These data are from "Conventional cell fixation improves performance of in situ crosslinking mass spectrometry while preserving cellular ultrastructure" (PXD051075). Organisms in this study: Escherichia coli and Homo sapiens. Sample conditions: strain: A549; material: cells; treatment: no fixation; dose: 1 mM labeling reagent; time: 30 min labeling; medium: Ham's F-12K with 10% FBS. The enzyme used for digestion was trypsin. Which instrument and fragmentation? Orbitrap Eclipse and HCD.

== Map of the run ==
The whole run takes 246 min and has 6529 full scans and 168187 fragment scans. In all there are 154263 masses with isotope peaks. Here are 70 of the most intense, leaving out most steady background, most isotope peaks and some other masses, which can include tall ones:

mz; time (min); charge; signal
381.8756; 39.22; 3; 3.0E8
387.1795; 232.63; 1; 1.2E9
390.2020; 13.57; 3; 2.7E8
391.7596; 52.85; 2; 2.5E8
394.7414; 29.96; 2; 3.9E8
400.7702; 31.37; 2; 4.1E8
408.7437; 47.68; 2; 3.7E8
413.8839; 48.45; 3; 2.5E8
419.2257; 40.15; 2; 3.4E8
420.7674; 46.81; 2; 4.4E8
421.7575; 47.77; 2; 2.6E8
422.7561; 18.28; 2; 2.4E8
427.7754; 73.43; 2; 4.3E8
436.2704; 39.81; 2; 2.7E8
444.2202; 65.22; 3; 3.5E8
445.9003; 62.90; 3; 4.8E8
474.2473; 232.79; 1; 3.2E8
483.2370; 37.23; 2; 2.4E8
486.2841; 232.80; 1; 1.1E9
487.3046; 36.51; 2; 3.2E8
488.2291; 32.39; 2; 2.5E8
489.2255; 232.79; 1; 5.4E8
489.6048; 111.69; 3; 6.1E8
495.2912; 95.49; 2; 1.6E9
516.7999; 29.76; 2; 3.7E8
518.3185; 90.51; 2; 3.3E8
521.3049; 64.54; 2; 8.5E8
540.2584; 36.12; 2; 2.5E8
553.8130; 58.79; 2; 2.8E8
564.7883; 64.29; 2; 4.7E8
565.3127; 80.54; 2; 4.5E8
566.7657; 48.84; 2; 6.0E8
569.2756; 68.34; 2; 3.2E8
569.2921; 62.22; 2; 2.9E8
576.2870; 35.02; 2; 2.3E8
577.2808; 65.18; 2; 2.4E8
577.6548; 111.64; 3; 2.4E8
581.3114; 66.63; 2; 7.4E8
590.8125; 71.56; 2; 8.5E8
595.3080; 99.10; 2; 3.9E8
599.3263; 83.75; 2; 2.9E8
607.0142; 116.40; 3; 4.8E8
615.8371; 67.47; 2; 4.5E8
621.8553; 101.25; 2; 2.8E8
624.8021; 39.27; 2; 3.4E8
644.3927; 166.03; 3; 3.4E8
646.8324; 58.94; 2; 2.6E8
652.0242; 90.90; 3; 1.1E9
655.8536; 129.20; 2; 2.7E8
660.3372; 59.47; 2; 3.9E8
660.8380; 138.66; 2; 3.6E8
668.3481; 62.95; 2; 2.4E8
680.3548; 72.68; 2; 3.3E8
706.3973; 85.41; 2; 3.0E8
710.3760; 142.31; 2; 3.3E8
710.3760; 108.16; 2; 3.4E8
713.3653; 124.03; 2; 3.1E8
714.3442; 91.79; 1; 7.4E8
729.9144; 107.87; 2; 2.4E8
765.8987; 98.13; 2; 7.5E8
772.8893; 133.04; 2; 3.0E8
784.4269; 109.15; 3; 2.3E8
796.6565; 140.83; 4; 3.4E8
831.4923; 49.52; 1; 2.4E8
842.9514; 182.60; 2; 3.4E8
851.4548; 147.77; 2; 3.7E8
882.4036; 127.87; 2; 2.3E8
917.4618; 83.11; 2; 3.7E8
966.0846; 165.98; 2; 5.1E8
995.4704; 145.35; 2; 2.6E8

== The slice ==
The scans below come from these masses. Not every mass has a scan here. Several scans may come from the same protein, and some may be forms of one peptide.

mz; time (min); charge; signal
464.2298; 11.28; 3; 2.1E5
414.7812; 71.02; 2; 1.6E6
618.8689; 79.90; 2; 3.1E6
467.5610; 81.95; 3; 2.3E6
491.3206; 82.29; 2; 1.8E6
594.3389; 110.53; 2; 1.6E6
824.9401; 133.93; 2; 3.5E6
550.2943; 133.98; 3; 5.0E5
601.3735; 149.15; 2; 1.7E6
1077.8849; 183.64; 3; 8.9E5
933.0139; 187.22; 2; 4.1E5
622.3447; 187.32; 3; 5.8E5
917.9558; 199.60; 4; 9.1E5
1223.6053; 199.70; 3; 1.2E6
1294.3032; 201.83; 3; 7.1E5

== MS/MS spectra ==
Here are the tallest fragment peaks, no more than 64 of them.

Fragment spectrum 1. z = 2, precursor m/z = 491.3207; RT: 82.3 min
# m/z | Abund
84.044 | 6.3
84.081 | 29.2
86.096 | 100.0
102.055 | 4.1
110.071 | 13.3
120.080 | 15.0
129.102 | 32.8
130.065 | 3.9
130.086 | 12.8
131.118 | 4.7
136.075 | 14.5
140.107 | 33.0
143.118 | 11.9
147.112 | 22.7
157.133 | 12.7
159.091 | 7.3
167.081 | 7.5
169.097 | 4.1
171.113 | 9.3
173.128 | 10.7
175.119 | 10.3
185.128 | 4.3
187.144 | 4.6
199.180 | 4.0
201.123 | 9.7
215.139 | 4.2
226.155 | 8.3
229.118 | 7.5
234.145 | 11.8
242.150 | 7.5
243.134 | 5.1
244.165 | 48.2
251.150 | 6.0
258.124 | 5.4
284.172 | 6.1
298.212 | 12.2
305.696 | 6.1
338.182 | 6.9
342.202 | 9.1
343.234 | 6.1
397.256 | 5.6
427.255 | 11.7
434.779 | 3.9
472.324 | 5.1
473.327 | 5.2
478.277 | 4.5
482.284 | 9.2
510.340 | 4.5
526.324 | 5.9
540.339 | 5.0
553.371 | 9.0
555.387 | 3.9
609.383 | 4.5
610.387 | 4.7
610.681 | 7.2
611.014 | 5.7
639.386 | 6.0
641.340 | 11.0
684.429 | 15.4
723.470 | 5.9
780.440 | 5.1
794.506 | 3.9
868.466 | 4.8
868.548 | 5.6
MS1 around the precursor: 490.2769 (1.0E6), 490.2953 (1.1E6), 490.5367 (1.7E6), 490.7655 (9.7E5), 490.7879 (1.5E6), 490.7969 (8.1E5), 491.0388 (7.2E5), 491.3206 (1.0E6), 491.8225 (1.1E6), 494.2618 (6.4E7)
Marked peaks: y_1 +K (147.11); y_2 +P (244.17); y_3 +V (343.23); y_5 +LV (555.39); y_6 +E (684.43); y_7 +K(+56.03) (868.55); y_7^2+ (434.78); b_2 +LK(+56.03) (298.21); b_3 +E (427.26); b_4 +L (540.34); y_1-H2O (129.10); y_1-NH3 (130.09); y_2-H2O (226.16); internal ELV (342.20); internal K(+56.03)ELV (526.32); Imm-E-H2O (84.04); Imm-K-NH3 (84.08); Imm-L/I (86.10); Imm-E (102.06)
Call: LK(+56.03)ELVVPK
Conf.: fairly high
Runners-up: none

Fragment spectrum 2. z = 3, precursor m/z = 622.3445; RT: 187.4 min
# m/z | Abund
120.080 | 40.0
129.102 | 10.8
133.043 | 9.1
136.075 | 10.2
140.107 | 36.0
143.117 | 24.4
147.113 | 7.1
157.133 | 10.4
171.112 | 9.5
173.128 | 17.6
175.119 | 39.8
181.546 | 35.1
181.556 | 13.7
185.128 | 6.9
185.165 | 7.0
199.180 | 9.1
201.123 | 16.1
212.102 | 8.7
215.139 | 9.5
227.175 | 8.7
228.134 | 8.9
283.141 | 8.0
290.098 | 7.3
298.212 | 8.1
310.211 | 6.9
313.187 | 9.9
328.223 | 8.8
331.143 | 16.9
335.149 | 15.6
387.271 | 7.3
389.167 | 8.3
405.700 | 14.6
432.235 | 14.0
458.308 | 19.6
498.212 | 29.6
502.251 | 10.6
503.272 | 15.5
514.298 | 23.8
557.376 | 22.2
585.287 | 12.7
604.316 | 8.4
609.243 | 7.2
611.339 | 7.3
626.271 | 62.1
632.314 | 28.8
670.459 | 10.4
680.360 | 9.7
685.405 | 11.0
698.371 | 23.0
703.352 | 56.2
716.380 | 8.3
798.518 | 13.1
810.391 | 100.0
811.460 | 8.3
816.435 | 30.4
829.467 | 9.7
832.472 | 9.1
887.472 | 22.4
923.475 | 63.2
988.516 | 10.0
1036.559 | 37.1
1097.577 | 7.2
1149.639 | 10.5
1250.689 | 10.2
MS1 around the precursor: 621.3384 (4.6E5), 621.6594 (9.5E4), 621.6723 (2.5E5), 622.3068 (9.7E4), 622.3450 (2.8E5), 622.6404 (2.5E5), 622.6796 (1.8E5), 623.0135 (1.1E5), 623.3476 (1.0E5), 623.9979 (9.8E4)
Marked peaks: y_1 +R (175.12); y_2 +C(+57.02) (335.15); y_3 +Y (498.21); y_4 +Q (626.27); y_5 +K(+56.03) (810.39); y_5^2+ (405.70); y_6 +I (923.48); y_7 +L (1036.56); y_8 +L (1149.64); y_9 +T (1250.69); b_2 +LS (201.12); b_5 +SDV (502.25); b_7 +LT (716.38); b_8 +L (829.47); y_4-NH3 (609.24); b_7-H2O (698.37); b_8-H2O (811.46); a_2 (173.13); internal LL-CO (199.18); internal LT (215.14); internal LL (227.18); internal SSD (290.10); internal IK(+56.03) (298.21); internal LTL-H2O (310.21); internal K(+56.03)Q (313.19); internal LTL (328.22); internal SSDV (389.17); Imm-C(cam) (133.04); Imm-Y (136.08)
Call: LSSDVLTLLIK(+56.03)QYC(+57.02)R
Conf.: fairly high
Runners-up: none

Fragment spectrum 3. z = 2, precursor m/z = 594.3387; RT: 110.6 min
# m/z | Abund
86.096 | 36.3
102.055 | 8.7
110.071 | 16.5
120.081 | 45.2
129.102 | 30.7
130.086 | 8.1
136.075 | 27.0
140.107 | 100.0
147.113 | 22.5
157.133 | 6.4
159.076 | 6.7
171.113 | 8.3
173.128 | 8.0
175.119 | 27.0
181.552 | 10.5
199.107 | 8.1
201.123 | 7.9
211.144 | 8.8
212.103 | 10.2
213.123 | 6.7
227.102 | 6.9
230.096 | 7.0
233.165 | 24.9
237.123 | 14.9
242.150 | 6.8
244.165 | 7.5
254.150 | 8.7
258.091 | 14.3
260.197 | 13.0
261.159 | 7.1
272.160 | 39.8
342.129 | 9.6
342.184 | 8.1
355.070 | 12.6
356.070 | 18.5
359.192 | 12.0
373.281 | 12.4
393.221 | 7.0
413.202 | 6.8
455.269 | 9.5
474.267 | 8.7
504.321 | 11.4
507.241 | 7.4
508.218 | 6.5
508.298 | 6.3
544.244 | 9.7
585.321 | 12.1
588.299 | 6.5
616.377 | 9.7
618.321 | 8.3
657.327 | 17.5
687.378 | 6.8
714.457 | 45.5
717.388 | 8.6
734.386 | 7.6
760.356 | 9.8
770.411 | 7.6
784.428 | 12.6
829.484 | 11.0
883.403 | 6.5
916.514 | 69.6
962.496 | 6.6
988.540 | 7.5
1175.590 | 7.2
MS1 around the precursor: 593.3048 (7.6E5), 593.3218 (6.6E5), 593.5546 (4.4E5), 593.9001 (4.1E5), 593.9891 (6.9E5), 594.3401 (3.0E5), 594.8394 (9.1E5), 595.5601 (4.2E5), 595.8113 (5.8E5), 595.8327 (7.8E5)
Marked peaks: y_1 +K (147.11); y_2 +L (260.20); y_3 +L (373.28); y_4 +M (504.32); y_6 +PI (714.46); y_7 +D (829.48); y_8 +S (916.51); b_2 +SK(+56.03) (272.16); b_3 +S (359.19); y_1-H2O (129.10); y_1-NH3 (130.09); b_2-H2O (254.15); a_2 (244.17); internal PIM (342.18); internal SDPI (413.20); internal PIML (455.27); Imm-L/I (86.10)
Call: SK(+56.03)SDPIMLLK
Conf.: fairly high
Runners-up: none

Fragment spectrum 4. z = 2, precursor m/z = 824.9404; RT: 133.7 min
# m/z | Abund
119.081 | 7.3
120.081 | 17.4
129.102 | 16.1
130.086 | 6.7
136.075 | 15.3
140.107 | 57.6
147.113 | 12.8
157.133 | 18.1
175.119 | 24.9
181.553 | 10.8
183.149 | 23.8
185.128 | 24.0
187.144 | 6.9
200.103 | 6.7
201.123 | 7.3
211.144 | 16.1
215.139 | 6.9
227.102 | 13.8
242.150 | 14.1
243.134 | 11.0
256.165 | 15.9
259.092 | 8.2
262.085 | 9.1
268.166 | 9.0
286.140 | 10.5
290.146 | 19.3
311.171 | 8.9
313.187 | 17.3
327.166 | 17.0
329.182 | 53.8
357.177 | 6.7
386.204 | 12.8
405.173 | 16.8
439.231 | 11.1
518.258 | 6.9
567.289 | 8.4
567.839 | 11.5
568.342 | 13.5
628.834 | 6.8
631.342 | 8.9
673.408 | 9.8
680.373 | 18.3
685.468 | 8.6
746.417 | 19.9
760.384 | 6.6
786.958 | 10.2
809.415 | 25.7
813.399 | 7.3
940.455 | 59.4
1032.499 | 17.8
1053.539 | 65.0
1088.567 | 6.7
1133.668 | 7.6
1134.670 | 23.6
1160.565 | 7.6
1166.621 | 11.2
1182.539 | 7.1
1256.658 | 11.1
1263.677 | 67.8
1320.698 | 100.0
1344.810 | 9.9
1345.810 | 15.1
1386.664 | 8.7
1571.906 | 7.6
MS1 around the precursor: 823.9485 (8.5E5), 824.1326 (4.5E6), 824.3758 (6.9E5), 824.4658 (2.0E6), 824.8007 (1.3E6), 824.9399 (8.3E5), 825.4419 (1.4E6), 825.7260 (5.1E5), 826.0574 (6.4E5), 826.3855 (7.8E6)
Marked peaks: y_1 +R (175.12); y_3 +TY (439.23); y_4 +Q (567.29); y_5 +L (680.37); y_6 +E (809.42); y_7 +M (940.46); y_8 +L (1053.54); y_9 +I (1166.62); y_10 +P (1263.68); y_11 +G (1320.70); b_3 +SGK(+56.03) (329.18); b_4 +G (386.20); b_3-H2O (311.17); internal PI-CO (183.15); internal PI (211.14); internal EL-CO (215.14); internal GK(+56.03) (242.15); internal EL (243.13); internal GPI (268.17); Imm-Y (136.08)
Call: SGK(+56.03)GPILMELQTYR
Conf.: fairly high
Runners-up: none

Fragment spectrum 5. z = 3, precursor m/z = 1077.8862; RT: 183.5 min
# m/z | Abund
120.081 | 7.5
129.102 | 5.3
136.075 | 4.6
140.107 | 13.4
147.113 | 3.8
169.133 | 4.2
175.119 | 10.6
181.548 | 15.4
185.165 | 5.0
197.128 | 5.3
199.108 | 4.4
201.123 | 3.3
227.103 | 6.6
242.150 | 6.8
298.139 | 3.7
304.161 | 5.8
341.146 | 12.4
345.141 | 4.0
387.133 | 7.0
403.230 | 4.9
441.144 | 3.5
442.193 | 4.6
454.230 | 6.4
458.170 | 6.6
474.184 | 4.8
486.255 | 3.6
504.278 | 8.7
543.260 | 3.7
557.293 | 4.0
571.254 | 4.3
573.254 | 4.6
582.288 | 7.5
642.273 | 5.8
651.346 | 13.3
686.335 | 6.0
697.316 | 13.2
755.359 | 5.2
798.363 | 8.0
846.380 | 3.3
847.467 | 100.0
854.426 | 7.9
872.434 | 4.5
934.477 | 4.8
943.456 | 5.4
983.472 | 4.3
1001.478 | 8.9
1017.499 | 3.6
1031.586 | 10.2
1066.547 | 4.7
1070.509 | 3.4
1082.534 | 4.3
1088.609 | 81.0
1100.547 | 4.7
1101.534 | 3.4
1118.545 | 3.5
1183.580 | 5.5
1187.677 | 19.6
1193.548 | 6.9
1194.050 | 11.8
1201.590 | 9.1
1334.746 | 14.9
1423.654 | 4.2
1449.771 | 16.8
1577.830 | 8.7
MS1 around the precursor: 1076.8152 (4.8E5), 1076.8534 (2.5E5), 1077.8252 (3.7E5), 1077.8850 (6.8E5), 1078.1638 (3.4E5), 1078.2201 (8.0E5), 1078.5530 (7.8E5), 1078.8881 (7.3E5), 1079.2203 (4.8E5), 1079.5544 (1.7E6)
Marked peaks: y_1 +R (175.12); y_2 +E (304.16); y_3 +V (403.23); y_4 +T (504.28); y_5 +F (651.35); y_7 +PV (847.47); y_8 +K(+56.03) (1031.59); y_9 +G (1088.61); y_10 +V (1187.68); y_11 +F (1334.75); y_12 +D (1449.77); y_13 +Q (1577.83); y_18^2+ (1066.55); b_5 (486.26); b_6 +A (557.29); b_7 +E (686.34); b_9 +SV (872.43); b_10 +E (1001.48); b_11 +V (1100.55); b_12 +T (1201.59); b_8-H2O (755.36); b_9-H2O (854.43); b_10-H2O (983.47); b_11-H2O (1082.53); b_12-H2O (1183.58); a_2 (185.17); internal PV-CO (169.13); internal PV (197.13); internal TP (199.11); internal VT (201.12); internal PE (227.10); internal LQ (242.15); internal PEN (341.15); internal SGEA (345.14); internal TPEN (442.19); internal PENL (454.23); internal PENLQ (582.29); internal PENLQD (697.32); Imm-F (120.08)
Call: IVSGEAESVEVTPENLQDFVGK(+56.03)PVFTVER
Conf.: fairly high
Runners-up: none

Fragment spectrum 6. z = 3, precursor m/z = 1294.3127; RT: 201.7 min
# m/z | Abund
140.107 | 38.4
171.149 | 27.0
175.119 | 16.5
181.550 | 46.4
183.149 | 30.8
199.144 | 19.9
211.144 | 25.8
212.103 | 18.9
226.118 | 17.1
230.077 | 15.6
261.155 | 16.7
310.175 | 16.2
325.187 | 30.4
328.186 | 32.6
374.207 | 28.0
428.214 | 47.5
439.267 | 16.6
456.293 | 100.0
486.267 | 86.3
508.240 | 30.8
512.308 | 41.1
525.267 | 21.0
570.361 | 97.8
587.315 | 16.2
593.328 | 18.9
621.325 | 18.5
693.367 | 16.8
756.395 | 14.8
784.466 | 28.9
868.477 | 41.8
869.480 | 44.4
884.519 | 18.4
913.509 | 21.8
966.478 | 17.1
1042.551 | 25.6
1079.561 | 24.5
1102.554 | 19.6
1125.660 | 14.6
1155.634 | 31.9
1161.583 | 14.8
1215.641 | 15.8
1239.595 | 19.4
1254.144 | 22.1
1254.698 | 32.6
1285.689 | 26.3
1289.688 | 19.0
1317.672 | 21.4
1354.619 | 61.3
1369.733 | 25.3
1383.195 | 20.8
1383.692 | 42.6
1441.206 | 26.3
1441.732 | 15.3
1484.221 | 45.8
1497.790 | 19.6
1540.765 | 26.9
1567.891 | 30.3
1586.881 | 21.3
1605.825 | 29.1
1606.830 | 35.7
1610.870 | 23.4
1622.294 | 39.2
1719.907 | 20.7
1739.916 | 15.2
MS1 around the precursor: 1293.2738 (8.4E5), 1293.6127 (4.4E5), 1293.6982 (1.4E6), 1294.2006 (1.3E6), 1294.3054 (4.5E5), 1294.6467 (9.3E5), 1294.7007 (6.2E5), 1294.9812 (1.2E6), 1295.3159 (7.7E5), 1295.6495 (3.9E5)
Marked peaks: y_1 +R (175.12); y_3 +PK(+56.03) (456.29); y_6 +TNI (784.47); y_7 +E (913.51); y_8 +E (1042.55); y_9 +L (1155.63); y_10 +V (1254.70); y_11 +D (1369.73); y_12 +Q (1497.79); y_13 +L (1610.87); y_14 +E (1739.92); y_20^2+ (1161.58); y_24^2+ (1317.67); y_25^2+ +M (1383.20); y_27^2+ +SD (1484.22); y_28^2+ +L (1540.77); y_29^2+ +Y (1622.29); b_2 +VV (199.14); b_4 +DN (428.21); b_5 +P (525.27); y_3-NH3 (439.27); y_19-NH3^2+ (1102.55); b_5-NH3 (508.24); b_6-NH3 (621.33); a_2 (171.15); internal NPI (325.19); internal DVL (328.19); internal PIY (374.21); y_25^2+ isotope (1383.69)
Call: VVDNPIYLSDMGAALTGAESHELQDVLEETNIPK(+56.03)R
Conf.: fairly high
Runners-up: none

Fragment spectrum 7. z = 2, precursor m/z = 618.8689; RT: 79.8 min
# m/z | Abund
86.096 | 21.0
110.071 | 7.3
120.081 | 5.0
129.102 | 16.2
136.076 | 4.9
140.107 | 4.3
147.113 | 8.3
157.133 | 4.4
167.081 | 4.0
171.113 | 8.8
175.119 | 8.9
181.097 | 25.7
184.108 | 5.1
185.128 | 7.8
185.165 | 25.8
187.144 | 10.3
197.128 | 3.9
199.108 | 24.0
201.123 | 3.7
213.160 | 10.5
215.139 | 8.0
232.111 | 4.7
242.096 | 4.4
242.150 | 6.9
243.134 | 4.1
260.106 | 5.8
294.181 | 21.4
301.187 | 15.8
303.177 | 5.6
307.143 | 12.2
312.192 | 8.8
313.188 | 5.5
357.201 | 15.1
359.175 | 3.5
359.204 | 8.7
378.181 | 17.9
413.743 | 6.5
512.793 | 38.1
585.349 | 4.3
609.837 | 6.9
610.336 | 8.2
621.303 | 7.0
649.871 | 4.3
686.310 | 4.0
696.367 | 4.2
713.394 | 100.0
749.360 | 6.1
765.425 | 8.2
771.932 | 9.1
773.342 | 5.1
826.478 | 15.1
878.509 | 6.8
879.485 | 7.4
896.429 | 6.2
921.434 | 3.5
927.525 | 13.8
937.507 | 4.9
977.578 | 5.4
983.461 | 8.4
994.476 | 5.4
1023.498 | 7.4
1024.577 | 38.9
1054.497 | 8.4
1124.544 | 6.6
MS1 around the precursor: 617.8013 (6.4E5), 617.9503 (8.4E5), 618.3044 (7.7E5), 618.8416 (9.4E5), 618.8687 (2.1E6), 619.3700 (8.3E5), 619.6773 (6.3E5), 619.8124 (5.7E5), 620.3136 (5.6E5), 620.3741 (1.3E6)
Marked peaks: y_1 +R (175.12); y_2 +Q (303.18); y_5 +PK(+56.03)E (713.39); y_5^2+ (357.20); y_6 +I (826.48); y_6^2+ (413.74); y_7 +T (927.53); y_8 +P (1024.58); y_8^2+ (512.79); b_2 +VL (213.16); y_5-NH3 (696.37); a_2 (185.17); internal PT-CO (171.11); internal PT-H2O (181.10); internal TI-CO (187.14); internal TI-H2O (197.13); internal PT (199.11); internal TI (215.14); internal LPT-H2O (294.18); internal LPT (312.19); Imm-L/I (86.10)
Call: VLPTIPK(+56.03)EQR
Conf.: fairly high
Runners-up: none

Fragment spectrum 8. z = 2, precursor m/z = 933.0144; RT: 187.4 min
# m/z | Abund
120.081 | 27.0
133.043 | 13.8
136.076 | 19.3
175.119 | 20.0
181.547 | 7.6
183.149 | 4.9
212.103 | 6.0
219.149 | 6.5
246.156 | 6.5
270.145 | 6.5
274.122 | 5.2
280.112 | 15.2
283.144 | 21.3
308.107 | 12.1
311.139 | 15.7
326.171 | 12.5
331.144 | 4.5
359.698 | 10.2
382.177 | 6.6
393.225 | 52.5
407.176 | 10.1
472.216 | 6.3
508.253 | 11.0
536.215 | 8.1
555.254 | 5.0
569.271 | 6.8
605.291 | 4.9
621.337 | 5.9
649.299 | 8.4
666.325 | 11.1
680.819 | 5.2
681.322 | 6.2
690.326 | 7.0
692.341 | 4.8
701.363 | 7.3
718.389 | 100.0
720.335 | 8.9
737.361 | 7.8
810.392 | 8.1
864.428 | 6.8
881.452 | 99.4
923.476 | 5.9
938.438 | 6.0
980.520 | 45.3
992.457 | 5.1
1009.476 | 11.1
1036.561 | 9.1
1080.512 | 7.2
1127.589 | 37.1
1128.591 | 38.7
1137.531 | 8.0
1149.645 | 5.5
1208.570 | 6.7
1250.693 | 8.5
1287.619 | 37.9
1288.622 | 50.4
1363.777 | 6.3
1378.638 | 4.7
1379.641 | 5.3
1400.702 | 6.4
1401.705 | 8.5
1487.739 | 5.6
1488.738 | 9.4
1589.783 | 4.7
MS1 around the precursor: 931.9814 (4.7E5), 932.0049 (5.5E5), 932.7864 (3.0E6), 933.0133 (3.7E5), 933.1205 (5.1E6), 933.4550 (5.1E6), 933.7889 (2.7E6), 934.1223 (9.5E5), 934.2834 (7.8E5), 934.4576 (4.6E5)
Marked peaks: y_1 +R (175.12); y_5 (810.39); y_6 +I (923.48); y_7 +L (1036.56); y_8 +L (1149.65); y_9 +T (1250.69); y_10 +L (1363.78); b_3-H2O (270.15); Imm-C(cam) (133.04); Imm-Y (136.08)
Call: LSSDVLTLLIK(+56.03)QYC(+57.02)R
Conf.: very low
Runners-up: none

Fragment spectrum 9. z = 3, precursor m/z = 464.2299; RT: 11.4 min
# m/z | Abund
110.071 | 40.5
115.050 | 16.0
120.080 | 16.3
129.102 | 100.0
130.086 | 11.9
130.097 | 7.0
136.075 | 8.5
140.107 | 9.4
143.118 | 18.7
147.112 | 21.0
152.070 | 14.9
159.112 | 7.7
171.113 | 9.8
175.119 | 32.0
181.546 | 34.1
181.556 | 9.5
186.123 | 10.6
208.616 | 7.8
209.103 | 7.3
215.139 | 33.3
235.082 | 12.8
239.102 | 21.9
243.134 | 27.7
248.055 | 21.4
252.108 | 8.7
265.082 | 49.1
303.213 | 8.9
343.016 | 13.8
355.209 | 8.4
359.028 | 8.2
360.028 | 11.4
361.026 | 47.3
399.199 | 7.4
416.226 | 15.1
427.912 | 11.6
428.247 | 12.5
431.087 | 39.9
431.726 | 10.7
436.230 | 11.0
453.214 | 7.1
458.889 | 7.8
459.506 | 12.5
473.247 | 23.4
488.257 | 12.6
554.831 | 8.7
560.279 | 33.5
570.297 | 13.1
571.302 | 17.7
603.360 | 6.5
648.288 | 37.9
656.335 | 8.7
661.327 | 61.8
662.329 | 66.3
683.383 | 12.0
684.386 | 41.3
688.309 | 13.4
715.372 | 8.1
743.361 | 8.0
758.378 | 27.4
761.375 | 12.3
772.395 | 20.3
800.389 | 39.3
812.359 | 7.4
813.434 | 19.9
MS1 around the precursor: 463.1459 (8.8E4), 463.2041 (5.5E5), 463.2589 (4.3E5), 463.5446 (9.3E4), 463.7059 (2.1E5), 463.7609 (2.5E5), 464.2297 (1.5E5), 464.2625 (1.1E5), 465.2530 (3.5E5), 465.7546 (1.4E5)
Marked peaks: y_1 +R (175.12); y_4 +AQN (488.26); y_5 +C(+57.02) (648.29); y_6 +L (761.38); y_9^2+ +LQH (570.30); b_2 +NH (252.11); b_2-NH3 (235.08); Imm-H (110.07)
Call: NHLQHLC(+57.02)AQNR
Conf.: fairly high
Runners-up: none

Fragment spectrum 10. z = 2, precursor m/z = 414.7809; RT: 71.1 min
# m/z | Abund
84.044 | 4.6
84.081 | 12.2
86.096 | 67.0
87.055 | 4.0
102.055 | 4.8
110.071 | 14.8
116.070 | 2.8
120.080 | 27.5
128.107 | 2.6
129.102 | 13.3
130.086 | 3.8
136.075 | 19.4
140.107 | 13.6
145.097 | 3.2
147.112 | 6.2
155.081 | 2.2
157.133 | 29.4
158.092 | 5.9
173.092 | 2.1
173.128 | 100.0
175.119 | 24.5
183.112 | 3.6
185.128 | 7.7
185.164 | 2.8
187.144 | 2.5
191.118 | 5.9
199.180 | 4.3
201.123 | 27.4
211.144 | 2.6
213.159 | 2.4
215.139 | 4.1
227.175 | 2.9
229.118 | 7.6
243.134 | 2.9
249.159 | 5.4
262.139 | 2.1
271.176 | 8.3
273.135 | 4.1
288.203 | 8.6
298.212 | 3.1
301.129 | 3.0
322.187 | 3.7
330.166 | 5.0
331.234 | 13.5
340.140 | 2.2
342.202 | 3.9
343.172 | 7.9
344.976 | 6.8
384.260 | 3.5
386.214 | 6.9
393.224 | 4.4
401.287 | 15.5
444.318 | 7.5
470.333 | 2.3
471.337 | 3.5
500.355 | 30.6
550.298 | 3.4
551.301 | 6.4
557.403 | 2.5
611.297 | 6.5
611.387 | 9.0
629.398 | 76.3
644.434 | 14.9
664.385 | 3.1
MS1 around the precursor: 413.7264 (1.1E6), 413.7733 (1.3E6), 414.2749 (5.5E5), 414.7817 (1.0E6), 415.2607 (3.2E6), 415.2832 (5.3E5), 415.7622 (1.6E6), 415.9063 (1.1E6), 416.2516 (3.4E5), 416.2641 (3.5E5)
Marked peaks: y_1 +K (147.11); y_2 +K(+56.03) (331.23); y_3 +L (444.32); y_4 +L (557.40); y_5 +S (644.43); b_2 +AL (185.13); y_1-H2O (129.10); y_1-NH3 (130.09); a_2 (157.13); Imm-K-NH3 (84.08); Imm-L/I (86.10)
Call: ALSLLK(+56.03)K
Conf.: medium
Runners-up: none

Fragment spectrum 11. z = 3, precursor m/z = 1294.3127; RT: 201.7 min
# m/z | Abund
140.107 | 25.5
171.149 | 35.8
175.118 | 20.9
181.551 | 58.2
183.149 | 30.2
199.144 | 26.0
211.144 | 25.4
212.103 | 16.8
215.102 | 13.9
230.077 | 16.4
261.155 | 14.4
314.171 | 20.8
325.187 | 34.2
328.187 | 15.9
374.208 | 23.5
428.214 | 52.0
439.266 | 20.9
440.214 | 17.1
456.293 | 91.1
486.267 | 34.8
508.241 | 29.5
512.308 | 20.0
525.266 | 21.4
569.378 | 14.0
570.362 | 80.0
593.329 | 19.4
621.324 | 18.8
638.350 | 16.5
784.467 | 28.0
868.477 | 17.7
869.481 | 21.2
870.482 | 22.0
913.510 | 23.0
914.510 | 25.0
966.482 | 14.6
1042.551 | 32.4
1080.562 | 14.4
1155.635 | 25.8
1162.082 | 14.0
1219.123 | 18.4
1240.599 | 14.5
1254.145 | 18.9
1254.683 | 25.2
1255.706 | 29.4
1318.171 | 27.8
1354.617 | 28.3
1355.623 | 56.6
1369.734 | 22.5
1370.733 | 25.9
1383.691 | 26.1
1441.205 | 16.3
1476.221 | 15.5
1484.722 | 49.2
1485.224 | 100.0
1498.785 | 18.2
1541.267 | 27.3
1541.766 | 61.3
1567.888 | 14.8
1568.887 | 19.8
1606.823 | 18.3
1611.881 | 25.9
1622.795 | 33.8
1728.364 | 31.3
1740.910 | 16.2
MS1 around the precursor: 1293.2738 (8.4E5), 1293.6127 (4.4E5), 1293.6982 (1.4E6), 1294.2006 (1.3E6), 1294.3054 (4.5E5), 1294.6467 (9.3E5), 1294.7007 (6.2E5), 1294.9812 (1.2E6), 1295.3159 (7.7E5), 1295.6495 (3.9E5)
Marked peaks: y_1 +R (175.12); y_3 +PK(+56.03) (456.29); y_4 +I (569.38); y_6 +TN (784.47); y_7 +E (913.51); y_8 +E (1042.55); y_9 +L (1155.64); y_11 +DV (1369.73); b_2 +VV (199.14); b_3 +D (314.17); b_4 +N (428.21); b_5 +P (525.27); b_6 +I (638.35); b_28^2+ (1484.72); y_3-NH3 (439.27); b_5-NH3 (508.24); b_6-NH3 (621.32); b_15-H2O (1541.77); a_2 (171.15); internal NPI (325.19); internal DVL (328.19); internal PIY (374.21); internal DNPI (440.21); y_7 isotope (914.51); y_11 isotope (1370.73); b_28^2+ isotope (1485.22)
Call: VVDNPIYLSDMGAALTGAESHELQDVLEETNIPK(+56.03)R
Conf.: low
Runners-up: none

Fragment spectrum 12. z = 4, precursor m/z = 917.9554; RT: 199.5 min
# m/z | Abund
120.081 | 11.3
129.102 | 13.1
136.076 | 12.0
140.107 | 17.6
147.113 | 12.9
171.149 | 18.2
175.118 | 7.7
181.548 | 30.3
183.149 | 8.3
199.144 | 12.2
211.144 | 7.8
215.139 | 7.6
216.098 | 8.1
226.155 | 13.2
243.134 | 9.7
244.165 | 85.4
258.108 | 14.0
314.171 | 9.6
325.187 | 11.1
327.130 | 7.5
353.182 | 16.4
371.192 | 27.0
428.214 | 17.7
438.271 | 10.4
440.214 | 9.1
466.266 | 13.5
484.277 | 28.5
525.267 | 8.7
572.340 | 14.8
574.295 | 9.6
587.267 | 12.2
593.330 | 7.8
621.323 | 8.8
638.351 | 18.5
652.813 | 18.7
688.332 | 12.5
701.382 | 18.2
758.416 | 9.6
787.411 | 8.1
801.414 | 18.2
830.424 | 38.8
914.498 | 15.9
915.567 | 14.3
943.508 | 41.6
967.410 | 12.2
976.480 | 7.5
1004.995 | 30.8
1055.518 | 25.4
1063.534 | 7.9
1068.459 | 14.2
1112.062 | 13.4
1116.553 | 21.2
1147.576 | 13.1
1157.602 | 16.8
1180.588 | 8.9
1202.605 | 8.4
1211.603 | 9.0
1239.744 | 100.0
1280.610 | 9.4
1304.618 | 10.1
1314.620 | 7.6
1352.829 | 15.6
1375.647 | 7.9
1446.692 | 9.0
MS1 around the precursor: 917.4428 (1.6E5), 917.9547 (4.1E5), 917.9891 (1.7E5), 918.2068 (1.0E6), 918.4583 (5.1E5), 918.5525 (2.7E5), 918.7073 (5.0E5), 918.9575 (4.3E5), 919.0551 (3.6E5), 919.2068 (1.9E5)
Compared with scan 6, the neutral mass is about 212.12 Da lighter. Recurring here: scan 6's b_2, b_4 and b_5. Moved by the same mass: that scan's y_3 to 244.17 (y_2 here), y_6 to 572.34 (y_5 here), y_7 to 701.38 (y_6 here), y_8 to 830.42 (y_7 here), y_9 to 943.51 (y_8 here).
Marked peaks: y_1 +K (147.11); y_2 +P (244.17); y_5 +TNI (572.34); y_6 +E (701.38); y_7 +E (830.42); y_8 +L (943.51); y_10 +DV (1157.60); y_17^2+ (976.48); y_18^2+ +G (1005.00); y_19^2+ +T (1055.52); y_20^2+ +L (1112.06); y_21^2+ +A (1147.58); y_23^2+ +GA (1211.60); b_2 +VV (199.14); b_3 +D (314.17); b_4 +N (428.21); b_5 +P (525.27); b_6 +I (638.35); b_7 +Y (801.41); b_8 +L (914.50); b_10 +SD (1116.55); b_12 +MG (1304.62); b_13 +A (1375.65); b_14 +A (1446.69); y_1-H2O (129.10); y_2-H2O (226.16); y_23-H2O^2+ (1202.61); b_6-NH3 (621.32); a_2 (171.15); internal PI-CO (183.15); internal PI (211.14); internal LT (215.14); internal TN (216.10); internal EL (243.13); internal GAE (258.11); internal NPI (325.19); internal DNP (327.13); internal ELQ-H2O (353.18); internal ELQ (371.19); internal DNPI (440.21); Imm-Y (136.08)
Call: VVDNPIYLSDMGAALTGAESHELQDVLEETNIPK
Conf.: high
Runners-up: none

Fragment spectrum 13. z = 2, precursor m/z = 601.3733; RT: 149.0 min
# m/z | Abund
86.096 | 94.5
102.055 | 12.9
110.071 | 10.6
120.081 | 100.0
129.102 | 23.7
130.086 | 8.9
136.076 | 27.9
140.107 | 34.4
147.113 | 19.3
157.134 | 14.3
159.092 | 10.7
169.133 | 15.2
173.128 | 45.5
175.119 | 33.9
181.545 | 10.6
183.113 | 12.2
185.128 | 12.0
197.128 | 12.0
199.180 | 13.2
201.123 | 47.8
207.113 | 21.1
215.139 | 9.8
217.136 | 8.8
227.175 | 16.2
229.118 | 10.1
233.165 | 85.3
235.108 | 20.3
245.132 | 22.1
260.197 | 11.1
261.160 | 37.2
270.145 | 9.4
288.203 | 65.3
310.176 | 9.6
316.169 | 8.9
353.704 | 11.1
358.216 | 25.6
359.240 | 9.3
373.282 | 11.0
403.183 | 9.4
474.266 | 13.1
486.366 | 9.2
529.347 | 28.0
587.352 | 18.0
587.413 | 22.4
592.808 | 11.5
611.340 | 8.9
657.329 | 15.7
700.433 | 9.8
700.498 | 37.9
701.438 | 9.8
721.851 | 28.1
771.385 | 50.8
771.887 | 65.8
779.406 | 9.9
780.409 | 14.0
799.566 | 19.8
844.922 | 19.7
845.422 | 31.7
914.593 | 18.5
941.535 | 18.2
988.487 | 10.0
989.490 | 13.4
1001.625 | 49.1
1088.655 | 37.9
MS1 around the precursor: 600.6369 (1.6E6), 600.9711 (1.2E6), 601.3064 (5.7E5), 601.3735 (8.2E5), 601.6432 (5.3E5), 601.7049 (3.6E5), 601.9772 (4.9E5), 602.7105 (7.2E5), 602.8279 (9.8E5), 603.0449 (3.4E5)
Against scan 2, the neutral mass is about 663.28 Da lighter. Shared peaks include that scan's b_2. Moved by the same mass: scan 2's y_5 to 147.11 (y_1 here), y_6 to 260.20 (y_2 here), y_7 to 373.28 (y_3 here), y_8 to 486.37 (y_4 here), y_9 to 587.41 (y_5 here).
Marked peaks: y_1 +K (147.11); y_2 +I (260.20); y_3 +L (373.28); y_4 +L (486.37); y_5 +T (587.41); y_6 +L (700.50); y_7 +V (799.57); y_8 +D (914.59); y_9 +S (1001.63); y_10 +S (1088.66); b_2 +LS (201.12); b_4 +SD (403.18); y_1-H2O (129.10); y_1-NH3 (130.09); b_2-H2O (183.11); b_3-H2O (270.15); a_2 (173.13); Imm-L/I (86.10)
Call: LSSDVLTLLIK
Conf.: high
Runners-up: none

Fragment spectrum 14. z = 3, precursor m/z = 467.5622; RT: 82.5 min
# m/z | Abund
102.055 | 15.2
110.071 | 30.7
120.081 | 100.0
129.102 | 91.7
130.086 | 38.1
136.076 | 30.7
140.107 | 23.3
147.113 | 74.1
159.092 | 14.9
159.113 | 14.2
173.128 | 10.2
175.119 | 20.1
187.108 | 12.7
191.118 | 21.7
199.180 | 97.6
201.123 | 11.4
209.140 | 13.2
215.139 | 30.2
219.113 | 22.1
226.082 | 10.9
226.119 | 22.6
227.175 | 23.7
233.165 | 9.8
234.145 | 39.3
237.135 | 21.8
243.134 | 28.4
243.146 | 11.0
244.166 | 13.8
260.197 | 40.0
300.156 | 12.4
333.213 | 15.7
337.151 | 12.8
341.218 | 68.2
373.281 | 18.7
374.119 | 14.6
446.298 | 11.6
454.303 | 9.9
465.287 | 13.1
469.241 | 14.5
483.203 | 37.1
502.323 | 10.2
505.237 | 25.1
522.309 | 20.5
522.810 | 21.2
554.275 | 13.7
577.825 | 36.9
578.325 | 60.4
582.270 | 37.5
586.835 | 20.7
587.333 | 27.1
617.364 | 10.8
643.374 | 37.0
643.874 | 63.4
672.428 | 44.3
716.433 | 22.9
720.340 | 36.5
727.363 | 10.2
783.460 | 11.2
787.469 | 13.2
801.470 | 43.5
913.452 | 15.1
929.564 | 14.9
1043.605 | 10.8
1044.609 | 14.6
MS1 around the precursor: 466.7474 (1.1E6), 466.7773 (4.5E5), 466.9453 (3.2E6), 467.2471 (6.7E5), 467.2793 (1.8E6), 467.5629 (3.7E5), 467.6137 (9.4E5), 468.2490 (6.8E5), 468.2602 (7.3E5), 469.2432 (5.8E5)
Marked peaks: y_1 +K (147.11); y_2 +S (234.15); y_6 (720.34); b_2 +HV (237.14); b_4 +MD (483.20); b_5 +V (582.27); y_1-H2O (129.10); y_1-NH3 (130.09); a_2 (209.14); a_5 (554.28); Imm-E (102.06); Imm-H (110.07)
Call: HVMDVVDEELSK
Conf.: high
Runners-up: none

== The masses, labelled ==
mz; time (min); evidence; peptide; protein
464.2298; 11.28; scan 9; NHLQHLC(+57.02)AQNR; FGD6
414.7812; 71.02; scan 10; ALSLLK(+56.03)K (uncertain); LONP1, if the peptide is right
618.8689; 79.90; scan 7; VLPTIPK(+56.03)EQR; COPB2
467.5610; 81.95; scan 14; HVMDVVDEELSK; LONP1
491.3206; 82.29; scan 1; LK(+56.03)ELVVPK; LONP1
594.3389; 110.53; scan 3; SK(+56.03)SDPIMLLK; PDHA1
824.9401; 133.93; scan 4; SGK(+56.03)GPILMELQTYR; PDHA1 (or a close relative)
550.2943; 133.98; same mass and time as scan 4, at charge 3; SGK(+56.03)GPILMELQTYR; PDHA1 (or a close relative)
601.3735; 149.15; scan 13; LSSDVLTLLIK; LONP1
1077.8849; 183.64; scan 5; IVSGEAESVEVTPENLQDFVGK(+56.03)PVFTVER; LONP1
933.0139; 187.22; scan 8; LSSDVLTLLIK(+56.03)QYC(+57.02)R (only a guess); LONP1, if the peptide is right
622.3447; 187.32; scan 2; LSSDVLTLLIK(+56.03)QYC(+57.02)R; LONP1
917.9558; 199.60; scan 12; VVDNPIYLSDMGAALTGAESHELQDVLEETNIPK; LONP1
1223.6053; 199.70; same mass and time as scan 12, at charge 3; VVDNPIYLSDMGAALTGAESHELQDVLEETNIPK; LONP1
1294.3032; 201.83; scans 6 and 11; VVDNPIYLSDMGAALTGAESHELQDVLEETNIPK(+56.03)R; LONP1

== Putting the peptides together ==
- Scans 1, 2, 5, 6, 12, 13 and 14: 7 peptides of Lon protease homolog, mitochondrial (LONP1, P36776). These scans cover residues 324-358, 425-444, 691-705 and 727-755 of its 959 residues. Scans 8, 10 and 11 may belong here too.
- Scans 3 and 4: 2 peptides of Pyruvate dehydrogenase E1 component subunit alpha, somatic form, mitochondrial (PDHA1, P08559). These scans cover residues 275-288 and 312-321 of its 390 residues. 1 of the peptides could also come from a close relative.